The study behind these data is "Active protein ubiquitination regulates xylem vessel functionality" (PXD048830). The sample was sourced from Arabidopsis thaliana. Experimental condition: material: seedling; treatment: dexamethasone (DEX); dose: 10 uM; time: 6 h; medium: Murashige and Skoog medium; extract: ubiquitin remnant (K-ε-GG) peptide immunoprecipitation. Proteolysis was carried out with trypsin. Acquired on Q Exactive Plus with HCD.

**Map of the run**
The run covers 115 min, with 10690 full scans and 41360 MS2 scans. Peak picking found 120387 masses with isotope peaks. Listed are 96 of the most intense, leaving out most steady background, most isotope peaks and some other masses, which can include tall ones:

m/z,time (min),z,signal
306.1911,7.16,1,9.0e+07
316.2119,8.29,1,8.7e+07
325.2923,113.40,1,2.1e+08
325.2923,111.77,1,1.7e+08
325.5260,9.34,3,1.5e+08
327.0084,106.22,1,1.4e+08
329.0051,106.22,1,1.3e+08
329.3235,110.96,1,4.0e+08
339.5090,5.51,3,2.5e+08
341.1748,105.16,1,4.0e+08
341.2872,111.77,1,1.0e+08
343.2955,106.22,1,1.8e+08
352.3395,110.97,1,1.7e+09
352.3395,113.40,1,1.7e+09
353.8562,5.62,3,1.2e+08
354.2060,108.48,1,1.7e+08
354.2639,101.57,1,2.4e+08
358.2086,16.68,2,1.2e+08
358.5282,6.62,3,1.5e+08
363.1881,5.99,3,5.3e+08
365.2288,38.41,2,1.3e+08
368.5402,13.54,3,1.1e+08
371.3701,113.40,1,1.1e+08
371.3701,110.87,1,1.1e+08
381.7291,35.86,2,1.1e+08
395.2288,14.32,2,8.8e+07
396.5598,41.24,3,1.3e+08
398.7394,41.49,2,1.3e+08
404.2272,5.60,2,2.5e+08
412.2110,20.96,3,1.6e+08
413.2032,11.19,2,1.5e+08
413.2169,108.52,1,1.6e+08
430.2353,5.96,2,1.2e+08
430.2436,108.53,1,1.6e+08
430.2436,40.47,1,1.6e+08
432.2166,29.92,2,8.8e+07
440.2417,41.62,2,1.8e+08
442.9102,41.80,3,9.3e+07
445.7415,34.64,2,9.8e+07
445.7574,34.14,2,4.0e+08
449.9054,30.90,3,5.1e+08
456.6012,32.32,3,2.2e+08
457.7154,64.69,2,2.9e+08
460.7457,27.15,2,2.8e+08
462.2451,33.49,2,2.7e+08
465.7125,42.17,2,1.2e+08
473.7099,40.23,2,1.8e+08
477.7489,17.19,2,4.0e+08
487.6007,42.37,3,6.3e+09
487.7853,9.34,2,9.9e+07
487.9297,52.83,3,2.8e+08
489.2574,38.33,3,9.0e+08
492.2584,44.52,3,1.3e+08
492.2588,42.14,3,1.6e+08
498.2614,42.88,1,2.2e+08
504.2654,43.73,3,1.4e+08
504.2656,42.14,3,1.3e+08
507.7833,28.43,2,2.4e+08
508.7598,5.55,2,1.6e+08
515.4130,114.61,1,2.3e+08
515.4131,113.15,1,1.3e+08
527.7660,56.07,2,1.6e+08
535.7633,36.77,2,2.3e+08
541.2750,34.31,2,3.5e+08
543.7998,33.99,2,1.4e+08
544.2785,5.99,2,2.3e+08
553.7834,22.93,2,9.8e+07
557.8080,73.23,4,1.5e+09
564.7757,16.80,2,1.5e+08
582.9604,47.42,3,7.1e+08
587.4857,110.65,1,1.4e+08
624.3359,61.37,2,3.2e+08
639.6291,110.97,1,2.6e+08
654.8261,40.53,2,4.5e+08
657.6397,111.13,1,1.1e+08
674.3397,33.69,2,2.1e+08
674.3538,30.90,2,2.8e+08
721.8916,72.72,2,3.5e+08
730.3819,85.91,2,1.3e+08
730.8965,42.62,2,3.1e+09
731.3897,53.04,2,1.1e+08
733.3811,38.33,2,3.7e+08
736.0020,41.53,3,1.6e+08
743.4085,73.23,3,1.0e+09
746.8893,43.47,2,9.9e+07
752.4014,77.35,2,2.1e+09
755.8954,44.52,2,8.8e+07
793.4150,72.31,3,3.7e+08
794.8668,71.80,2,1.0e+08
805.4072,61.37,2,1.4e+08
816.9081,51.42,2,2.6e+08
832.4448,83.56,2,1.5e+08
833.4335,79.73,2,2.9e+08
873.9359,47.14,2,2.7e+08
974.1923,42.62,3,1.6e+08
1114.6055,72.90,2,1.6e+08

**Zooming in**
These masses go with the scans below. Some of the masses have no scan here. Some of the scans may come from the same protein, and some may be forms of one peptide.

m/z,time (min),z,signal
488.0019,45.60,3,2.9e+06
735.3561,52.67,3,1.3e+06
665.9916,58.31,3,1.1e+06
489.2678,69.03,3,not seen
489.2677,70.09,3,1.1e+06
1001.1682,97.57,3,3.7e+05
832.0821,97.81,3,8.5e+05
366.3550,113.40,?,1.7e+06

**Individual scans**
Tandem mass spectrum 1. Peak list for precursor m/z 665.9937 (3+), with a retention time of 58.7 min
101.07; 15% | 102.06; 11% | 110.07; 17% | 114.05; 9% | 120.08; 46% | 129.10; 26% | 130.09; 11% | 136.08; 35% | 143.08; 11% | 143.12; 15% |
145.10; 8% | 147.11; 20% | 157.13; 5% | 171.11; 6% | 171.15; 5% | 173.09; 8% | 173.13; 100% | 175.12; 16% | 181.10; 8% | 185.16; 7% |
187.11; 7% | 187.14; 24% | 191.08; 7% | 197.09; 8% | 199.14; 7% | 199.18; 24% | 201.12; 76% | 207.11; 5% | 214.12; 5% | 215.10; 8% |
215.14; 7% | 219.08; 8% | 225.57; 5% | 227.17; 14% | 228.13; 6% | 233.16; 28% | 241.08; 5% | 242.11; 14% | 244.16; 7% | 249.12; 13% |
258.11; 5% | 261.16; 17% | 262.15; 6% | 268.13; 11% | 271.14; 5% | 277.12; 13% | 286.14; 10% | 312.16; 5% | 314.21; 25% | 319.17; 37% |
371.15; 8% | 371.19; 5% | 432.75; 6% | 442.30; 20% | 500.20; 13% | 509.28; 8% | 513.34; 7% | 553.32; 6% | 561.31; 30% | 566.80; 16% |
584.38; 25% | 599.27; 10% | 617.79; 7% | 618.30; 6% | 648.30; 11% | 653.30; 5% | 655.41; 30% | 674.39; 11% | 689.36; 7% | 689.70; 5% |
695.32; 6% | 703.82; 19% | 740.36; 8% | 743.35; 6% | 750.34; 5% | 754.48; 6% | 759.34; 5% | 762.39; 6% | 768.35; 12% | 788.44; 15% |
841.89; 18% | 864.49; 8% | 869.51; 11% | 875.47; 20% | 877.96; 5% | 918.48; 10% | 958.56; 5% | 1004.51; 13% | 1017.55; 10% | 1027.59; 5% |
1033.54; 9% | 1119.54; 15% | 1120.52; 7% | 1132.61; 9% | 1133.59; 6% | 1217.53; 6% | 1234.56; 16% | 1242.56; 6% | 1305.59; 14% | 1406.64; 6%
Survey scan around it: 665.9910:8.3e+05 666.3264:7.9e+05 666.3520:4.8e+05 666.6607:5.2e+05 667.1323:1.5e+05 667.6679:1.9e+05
Suggested sequence: SLLFETADDESNIK[GG]GSR
ID confidence: confident, 99%
Close rivals: none in contention
Source protein: Protein NRT1/ PTR FAMILY 8.1 (NPF8.1, Q9M390)
Annotation: 102.06 immonium E | 120.08 immonium F | 145.10 int. TA-CO | 173.09 int. TA | 173.13 a2 | 175.12 y1 | 199.18 int. LL-CO | 201.12 b2 | 227.17 int. LL | 228.13 int. NI | 233.16 int. LF-CO | 249.12 int. FE-CO | 261.16 int. LF | 262.15 y2 | 277.12 int. FE | 314.21 b3 | 319.17 y3 | 561.31 y4 | 617.79 y10 2+ | 653.30 y11 2+ | 674.39 y5 | 695.32 y12-NH3 2+ | 703.82 y12 2+ | 759.34 y13-H2O 2+ | 762.39 b7 | 768.35 y13 2+ | 788.44 y6 | 841.89 y14 2+ | 875.47 y7 | 1004.51 y8 | 1119.54 y9 | 1217.53 y10-NH3 | 1234.56 y10 | 1305.59 y11 | 1406.64 y12

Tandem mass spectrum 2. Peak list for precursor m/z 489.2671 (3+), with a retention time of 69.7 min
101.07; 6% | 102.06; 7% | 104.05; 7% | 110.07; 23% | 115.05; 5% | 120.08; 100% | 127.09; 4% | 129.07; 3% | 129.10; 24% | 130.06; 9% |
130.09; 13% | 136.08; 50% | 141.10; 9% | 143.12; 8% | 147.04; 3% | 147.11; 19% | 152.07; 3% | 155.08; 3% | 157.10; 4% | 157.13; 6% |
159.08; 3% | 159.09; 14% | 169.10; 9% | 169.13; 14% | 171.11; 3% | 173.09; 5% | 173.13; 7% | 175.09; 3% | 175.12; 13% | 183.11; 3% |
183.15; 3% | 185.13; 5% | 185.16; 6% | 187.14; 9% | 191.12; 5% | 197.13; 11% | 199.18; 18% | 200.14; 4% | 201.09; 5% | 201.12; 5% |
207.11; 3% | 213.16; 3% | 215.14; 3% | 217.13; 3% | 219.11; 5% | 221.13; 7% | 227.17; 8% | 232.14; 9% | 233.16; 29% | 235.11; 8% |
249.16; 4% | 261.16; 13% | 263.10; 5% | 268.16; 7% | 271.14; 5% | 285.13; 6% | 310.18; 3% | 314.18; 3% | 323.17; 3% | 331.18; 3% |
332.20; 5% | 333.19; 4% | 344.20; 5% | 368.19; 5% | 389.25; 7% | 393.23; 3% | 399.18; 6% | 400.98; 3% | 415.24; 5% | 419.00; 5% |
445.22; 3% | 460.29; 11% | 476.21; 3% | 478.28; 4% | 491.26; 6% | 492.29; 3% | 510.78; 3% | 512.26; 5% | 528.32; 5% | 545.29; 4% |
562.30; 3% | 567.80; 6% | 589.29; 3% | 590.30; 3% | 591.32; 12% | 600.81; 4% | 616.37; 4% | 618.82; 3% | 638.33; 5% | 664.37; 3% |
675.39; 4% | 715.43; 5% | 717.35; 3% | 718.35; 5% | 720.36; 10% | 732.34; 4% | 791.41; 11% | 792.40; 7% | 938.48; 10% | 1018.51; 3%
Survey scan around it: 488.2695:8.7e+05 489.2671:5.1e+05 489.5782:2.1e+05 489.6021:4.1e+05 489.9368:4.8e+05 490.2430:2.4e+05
Suggested sequence: FIAPVFAEMAK[GG]K
ID confidence: confident, 99%
Close rivals: none in contention
Source protein: Thioredoxin H5 (TRX5, Q39241)
Annotation: 102.06 immonium E | 104.05 immonium M | 120.08 immonium F | 129.10 y1-H2O | 130.09 y1-NH3 | 147.11 y1 | 233.16 a2 | 261.16 b2 | 268.16 int. APV | 314.18 b3-H2O | 332.20 b3 | 344.20 int. PVF | 389.25 y2 | 415.24 int. APVF | 445.22 int. MAK[GG] | 460.29 y3 | 528.32 b5 | 567.80 y9 2+ | 591.32 y4 | 675.39 b6 | 720.36 y5 | 791.41 y6 | 938.48 y7

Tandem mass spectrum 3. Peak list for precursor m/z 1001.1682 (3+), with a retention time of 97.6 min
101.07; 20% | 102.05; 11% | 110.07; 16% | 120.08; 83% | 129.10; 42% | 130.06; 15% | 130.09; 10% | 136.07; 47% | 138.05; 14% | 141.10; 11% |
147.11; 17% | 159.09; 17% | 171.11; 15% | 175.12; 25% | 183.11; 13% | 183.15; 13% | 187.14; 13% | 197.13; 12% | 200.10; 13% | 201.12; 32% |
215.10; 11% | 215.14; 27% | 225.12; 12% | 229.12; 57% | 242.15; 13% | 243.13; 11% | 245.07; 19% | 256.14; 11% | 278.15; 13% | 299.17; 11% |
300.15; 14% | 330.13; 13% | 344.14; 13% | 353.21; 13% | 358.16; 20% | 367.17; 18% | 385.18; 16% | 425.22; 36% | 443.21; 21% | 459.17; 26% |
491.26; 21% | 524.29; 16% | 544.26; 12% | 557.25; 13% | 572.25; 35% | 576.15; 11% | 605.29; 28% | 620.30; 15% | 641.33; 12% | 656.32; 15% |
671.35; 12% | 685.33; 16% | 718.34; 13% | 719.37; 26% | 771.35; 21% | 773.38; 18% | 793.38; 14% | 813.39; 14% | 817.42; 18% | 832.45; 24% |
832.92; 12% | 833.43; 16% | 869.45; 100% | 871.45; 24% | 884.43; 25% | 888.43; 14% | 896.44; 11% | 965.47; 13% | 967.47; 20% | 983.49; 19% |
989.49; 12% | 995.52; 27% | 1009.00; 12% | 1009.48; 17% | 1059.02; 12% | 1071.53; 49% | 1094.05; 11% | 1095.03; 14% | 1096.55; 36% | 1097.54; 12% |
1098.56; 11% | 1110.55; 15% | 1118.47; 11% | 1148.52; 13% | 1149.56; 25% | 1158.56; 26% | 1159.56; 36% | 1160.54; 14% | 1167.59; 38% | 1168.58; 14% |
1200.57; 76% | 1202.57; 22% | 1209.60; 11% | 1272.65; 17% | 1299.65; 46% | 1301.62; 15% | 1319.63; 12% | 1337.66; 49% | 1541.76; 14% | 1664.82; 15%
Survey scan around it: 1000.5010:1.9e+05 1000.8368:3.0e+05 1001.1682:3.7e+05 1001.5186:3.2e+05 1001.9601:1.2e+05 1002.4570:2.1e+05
Suggested sequence: IDVDELQAVAQEFK[GG]VEAMPTFVFMK at M+2
ID confidence: probable, 85%
Close rivals: IDVDELQAVAQ[Deamidated]EFK[GG]VEAMPTFVFMK at M+1, unlikely, 10%
A deamidated peptide is hard to tell from a heavier isotope of the unmodified one.
Source protein: Thioredoxin H5 (TRX5, Q39241)
Annotation for the first candidate: 101.07 immonium Q | 102.05 immonium E | 120.08 immonium F | 129.10 y1-H2O | 130.09 y1-NH3 | 147.11 y1 | 201.12 a2 | 229.12 b2 | 242.15 int. AVA | 278.15 y2 | 299.17 int. QAV | 300.15 int. VEA | 330.13 int. DVD | 344.14 int. VDE | 358.16 int. DEL | 425.22 y3 | 443.21 b4 | 459.17 int. DVDE | 524.29 y4 | 544.26 a5 | 572.25 b5 | 641.33 y11-H2O 2+ | 671.35 y5 | 685.33 b6 | 813.39 b7 | 869.45 y7 | 884.43 b8 | 983.49 b9 | 1009.00 y16 2+ | 1071.53 y9 | 1094.05 y18 2+ | 1149.56 y19-NH3 2+ | 1200.57 y10 | 1299.65 y11 | 1541.76 y12

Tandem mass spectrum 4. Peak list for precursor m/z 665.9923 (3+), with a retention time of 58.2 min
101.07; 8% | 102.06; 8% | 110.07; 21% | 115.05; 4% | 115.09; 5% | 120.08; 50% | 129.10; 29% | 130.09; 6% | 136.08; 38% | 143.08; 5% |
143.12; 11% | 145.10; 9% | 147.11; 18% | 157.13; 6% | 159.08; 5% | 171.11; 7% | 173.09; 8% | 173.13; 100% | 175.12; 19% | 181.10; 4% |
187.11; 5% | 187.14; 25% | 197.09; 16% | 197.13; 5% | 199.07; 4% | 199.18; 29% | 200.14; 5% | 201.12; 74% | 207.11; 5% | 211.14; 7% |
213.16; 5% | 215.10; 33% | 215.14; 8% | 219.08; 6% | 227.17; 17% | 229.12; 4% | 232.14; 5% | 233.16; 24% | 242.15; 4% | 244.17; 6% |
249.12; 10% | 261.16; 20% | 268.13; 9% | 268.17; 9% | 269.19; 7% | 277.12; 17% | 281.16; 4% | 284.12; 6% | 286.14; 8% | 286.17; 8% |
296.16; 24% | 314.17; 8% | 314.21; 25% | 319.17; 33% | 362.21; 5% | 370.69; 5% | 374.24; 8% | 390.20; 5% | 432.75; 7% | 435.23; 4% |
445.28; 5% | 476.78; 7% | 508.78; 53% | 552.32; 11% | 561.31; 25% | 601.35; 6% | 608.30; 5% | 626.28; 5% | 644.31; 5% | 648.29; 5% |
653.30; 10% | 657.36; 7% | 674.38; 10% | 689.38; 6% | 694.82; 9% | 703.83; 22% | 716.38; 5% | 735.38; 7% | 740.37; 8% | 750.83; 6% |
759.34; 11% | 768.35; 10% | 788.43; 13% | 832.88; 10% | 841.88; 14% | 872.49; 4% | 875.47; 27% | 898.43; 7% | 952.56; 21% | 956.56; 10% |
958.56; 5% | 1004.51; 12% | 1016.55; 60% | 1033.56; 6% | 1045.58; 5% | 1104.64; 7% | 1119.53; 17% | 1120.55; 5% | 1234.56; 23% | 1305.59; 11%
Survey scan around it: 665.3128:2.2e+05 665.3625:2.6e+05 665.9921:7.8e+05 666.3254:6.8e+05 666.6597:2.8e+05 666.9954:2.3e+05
The same precursor as scan 1. Shared peaks include scan 1's y8, y9, y10, y11, y11 2+, y12 2+, y13 2+ and y14 2+.
Suggested sequence: SLLFETADDESNIK[GG]GSR
ID confidence: confident, 99%
Close rivals: none in contention
Source protein: Protein NRT1/ PTR FAMILY 8.1 (NPF8.1, Q9M390)
Annotation: 102.06 immonium E | 120.08 immonium F | 145.10 int. TA-CO | 173.09 int. TA | 173.13 a2 | 175.12 y1 | 199.18 int. LL-CO | 201.12 b2 | 227.17 int. LL | 233.16 int. LF-CO | 249.12 int. FE-CO | 261.16 int. LF | 277.12 int. FE | 281.16 y4 2+ | 314.21 b3 | 319.17 y3 | 374.24 int. LLF | 390.20 int. LFE | 561.31 y4 | 653.30 y11 2+ | 674.38 y5 | 694.82 y12-H2O 2+ | 703.83 y12 2+ | 759.34 y13-H2O 2+ | 768.35 y13 2+ | 788.43 y6 | 832.88 y14-H2O 2+ | 841.88 y14 2+ | 875.47 y7 | 898.43 y15 2+ | 1004.51 y8 | 1119.53 y9 | 1234.56 y10 | 1305.59 y11

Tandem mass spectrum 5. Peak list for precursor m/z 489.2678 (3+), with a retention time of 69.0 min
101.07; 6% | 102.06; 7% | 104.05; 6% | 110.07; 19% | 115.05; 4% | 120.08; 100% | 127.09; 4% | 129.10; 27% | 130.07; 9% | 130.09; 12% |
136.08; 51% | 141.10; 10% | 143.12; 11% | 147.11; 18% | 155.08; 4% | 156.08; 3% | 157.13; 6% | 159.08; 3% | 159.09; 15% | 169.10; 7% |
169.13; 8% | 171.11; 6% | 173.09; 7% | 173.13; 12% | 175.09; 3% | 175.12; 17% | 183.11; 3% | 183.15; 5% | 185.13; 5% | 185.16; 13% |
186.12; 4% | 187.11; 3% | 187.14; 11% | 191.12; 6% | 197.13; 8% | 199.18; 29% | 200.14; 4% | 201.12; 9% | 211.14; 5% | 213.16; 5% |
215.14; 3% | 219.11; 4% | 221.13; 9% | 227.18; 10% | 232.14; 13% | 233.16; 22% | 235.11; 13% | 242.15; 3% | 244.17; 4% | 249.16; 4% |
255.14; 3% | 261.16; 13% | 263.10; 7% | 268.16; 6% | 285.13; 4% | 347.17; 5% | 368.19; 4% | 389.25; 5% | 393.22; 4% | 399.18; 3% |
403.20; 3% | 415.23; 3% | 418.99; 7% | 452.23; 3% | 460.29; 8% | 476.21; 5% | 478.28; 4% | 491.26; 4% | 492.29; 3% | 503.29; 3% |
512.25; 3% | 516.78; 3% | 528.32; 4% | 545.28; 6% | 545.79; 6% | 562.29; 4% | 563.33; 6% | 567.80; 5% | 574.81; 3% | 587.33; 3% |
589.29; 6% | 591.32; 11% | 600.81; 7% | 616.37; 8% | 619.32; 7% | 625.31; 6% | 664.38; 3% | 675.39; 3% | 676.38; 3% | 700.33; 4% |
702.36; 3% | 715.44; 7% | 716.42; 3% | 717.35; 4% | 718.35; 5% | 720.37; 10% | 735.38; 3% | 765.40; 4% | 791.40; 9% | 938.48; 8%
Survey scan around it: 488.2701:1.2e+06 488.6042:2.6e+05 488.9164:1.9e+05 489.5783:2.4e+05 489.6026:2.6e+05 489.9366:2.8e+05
Same precursor as scan 2. Recurring here: that scan's y1, y2, y3, y4, y5, y6, y7 and y9 2+.
Suggested sequence: FIAPVFAEMAK[GG]K
ID confidence: confident, 99%
Close rivals: none in contention
Source protein: Thioredoxin H5 (TRX5, Q39241)
Annotation: 102.06 immonium E | 104.05 immonium M | 120.08 immonium F | 129.10 y1-H2O | 130.09 y1-NH3 | 147.11 y1 | 233.16 a2 | 261.16 b2 | 268.16 int. APV | 389.25 y2 | 415.23 int. APVF | 460.29 y3 | 528.32 b5 | 567.80 y9 2+ | 591.32 y4 | 675.39 b6 | 702.36 y5-H2O | 720.37 y5 | 791.40 y6 | 938.48 y7

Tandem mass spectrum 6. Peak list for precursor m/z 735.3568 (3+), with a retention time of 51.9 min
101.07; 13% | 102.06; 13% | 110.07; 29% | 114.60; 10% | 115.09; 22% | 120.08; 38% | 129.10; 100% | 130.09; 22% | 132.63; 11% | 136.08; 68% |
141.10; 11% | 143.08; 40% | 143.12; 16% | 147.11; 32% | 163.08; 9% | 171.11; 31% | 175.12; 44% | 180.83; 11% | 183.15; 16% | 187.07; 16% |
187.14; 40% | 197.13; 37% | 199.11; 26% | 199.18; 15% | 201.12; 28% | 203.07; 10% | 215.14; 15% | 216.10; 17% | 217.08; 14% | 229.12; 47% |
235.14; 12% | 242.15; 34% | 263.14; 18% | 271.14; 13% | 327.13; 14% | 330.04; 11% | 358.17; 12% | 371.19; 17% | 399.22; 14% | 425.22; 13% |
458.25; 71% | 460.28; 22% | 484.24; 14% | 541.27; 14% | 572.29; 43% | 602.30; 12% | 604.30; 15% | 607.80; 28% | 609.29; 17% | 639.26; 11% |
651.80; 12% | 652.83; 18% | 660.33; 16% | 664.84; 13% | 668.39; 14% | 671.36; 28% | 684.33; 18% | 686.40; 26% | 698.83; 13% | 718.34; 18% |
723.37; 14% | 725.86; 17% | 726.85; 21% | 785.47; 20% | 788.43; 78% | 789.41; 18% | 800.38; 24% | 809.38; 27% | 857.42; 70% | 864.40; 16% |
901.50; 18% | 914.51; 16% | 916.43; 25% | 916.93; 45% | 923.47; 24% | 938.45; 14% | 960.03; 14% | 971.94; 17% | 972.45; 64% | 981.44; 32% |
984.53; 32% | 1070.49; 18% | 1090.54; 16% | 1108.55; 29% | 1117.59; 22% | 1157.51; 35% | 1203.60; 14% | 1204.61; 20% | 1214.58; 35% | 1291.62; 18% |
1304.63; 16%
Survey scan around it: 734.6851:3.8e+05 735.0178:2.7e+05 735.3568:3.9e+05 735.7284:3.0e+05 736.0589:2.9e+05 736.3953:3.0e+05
Suggested sequence: AAVESQSDSIK[GG]DGEVNPWR at M+2
ID confidence: confident, 99%
Close rivals: none in contention
Source protein: Protein NRT1/ PTR FAMILY 8.1 (NPF8.1, Q9M390)
Annotation: 101.07 immonium Q | 102.06 immonium E | 115.09 a2 | 143.08 b2 | 175.12 y1 | 242.15 b3 | 371.19 b4 | 458.25 y3 | 572.29 y4 | 607.80 y9 2+ | 671.36 y5 | 857.42 y7 | 916.43 y15 2+ | 916.93 y15 2+ isotope | 972.45 y8

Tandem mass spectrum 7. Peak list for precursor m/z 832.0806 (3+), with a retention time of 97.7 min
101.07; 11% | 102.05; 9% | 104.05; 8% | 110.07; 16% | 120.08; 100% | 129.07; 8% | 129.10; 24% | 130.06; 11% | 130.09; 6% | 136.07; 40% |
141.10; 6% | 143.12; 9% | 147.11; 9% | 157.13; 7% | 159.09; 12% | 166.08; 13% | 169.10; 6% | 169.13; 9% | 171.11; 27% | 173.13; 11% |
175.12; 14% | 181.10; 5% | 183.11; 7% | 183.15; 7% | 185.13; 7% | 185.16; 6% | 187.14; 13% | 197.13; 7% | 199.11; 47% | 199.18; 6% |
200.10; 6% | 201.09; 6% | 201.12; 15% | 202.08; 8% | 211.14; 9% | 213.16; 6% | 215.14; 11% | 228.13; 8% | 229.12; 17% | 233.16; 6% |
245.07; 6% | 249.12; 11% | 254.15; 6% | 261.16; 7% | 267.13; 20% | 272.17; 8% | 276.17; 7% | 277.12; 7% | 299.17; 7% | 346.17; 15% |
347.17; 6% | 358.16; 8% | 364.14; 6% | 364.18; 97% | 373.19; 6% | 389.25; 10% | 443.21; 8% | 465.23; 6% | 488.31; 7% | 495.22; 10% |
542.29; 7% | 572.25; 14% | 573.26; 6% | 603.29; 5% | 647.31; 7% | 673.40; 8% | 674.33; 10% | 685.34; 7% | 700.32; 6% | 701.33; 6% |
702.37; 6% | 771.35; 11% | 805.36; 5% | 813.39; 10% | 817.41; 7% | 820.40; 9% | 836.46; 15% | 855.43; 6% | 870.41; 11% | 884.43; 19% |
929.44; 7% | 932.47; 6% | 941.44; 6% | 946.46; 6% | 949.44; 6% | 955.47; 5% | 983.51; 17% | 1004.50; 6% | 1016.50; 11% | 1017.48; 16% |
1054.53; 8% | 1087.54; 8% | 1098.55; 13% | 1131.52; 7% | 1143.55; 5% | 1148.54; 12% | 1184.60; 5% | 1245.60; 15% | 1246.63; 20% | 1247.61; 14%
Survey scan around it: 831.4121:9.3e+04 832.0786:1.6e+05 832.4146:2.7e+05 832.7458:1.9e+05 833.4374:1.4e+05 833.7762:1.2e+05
Suggested sequence: IDVDELQAVAQEFK[GG]VEAMPTF
ID confidence: confident, 99%
Close rivals: none in contention
Source protein: Thioredoxin H5 (TRX5, Q39241)
Annotation: 101.07 immonium Q | 102.05 immonium E | 104.05 immonium M | 120.08 immonium F | 166.08 y1 | 201.12 a2 | 229.12 b2 | 249.12 y2-H2O | 267.13 y2 | 299.17 int. QAV | 346.17 y3-H2O | 358.16 int. DEL | 364.18 y3 | 443.21 b4 | 495.22 y4 | 542.29 int. K[GG]VEA | 572.25 b5 | 647.31 int. QEFK[GG] | 685.34 b6 | 813.39 b7 | 884.43 b8 | 983.51 b9 | 1017.48 y17-H2O 2+ | 1054.53 b10

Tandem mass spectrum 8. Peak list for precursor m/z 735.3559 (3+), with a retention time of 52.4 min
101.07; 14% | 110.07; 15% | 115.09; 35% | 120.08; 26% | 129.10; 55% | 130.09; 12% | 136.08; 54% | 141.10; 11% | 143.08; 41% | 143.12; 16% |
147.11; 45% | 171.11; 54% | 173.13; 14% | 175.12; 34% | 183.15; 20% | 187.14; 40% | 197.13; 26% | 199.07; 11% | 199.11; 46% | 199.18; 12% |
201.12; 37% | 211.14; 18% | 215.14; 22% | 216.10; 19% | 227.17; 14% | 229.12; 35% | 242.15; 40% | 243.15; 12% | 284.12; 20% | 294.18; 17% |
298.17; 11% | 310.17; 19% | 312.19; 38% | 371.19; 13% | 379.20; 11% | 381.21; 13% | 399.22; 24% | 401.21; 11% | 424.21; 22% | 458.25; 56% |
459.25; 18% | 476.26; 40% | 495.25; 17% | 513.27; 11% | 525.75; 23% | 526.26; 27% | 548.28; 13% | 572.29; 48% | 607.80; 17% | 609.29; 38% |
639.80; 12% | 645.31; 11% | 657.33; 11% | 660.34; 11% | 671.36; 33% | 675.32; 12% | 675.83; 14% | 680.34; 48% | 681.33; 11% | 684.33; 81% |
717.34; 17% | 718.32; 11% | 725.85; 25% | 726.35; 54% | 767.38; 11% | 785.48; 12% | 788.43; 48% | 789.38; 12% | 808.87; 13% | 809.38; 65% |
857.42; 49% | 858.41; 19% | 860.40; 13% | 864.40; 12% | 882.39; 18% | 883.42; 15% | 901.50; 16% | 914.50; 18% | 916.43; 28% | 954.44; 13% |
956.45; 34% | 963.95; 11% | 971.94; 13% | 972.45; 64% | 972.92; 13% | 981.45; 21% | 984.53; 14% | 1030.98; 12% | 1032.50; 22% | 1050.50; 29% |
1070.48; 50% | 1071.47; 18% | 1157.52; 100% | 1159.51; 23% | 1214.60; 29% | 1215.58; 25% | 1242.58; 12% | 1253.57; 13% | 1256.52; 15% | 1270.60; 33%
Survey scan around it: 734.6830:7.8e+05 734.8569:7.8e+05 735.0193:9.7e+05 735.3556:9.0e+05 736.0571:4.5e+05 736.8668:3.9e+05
Suggested sequence: AAVESQSDSIK[GG]DGEVNPWR at M+2
ID confidence: confident, 99%
Close rivals: none in contention
Source protein: Protein NRT1/ PTR FAMILY 8.1 (NPF8.1, Q9M390)
Annotation: 101.07 immonium Q | 115.09 a2 | 143.08 b2 | 175.12 y1 | 242.15 b3 | 371.19 b4 | 458.25 y3 | 572.29 y4 | 607.80 y9 2+ | 671.36 y5 | 857.42 y7 | 916.43 y15 2+ | 954.44 y8-H2O | 971.94 y16-H2O 2+ | 972.45 y8

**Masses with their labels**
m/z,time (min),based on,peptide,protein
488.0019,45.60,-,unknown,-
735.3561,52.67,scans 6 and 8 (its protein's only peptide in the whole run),AAVESQSDSIK[GG]DGEVNPWR at M+2,NPF8.1 (rests on one peptide)
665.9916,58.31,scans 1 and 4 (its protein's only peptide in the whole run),SLLFETADDESNIK[GG]GSR,NPF8.1 (rests on one peptide)
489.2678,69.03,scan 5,FIAPVFAEMAK[GG]K,TRX5
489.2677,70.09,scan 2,FIAPVFAEMAK[GG]K,TRX5
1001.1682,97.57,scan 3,IDVDELQAVAQEFK[GG]VEAMPTFVFMK at M+2,TRX5
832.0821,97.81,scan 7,IDVDELQAVAQEFK[GG]VEAMPTF,TRX5
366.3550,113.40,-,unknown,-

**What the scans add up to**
- Scans 1, 4, 6 and 8: 2 peptides of Protein NRT1/ PTR FAMILY 8.1 (NPF8.1, Q9M390). These scans cover residues 268-284 and 298-316 of its 570 residues.
- Scans 2, 3, 5 and 7: 3 peptides of Thioredoxin H5 (TRX5, Q39241). These scans cover residues 44-55 and 64-88 of its 118 residues.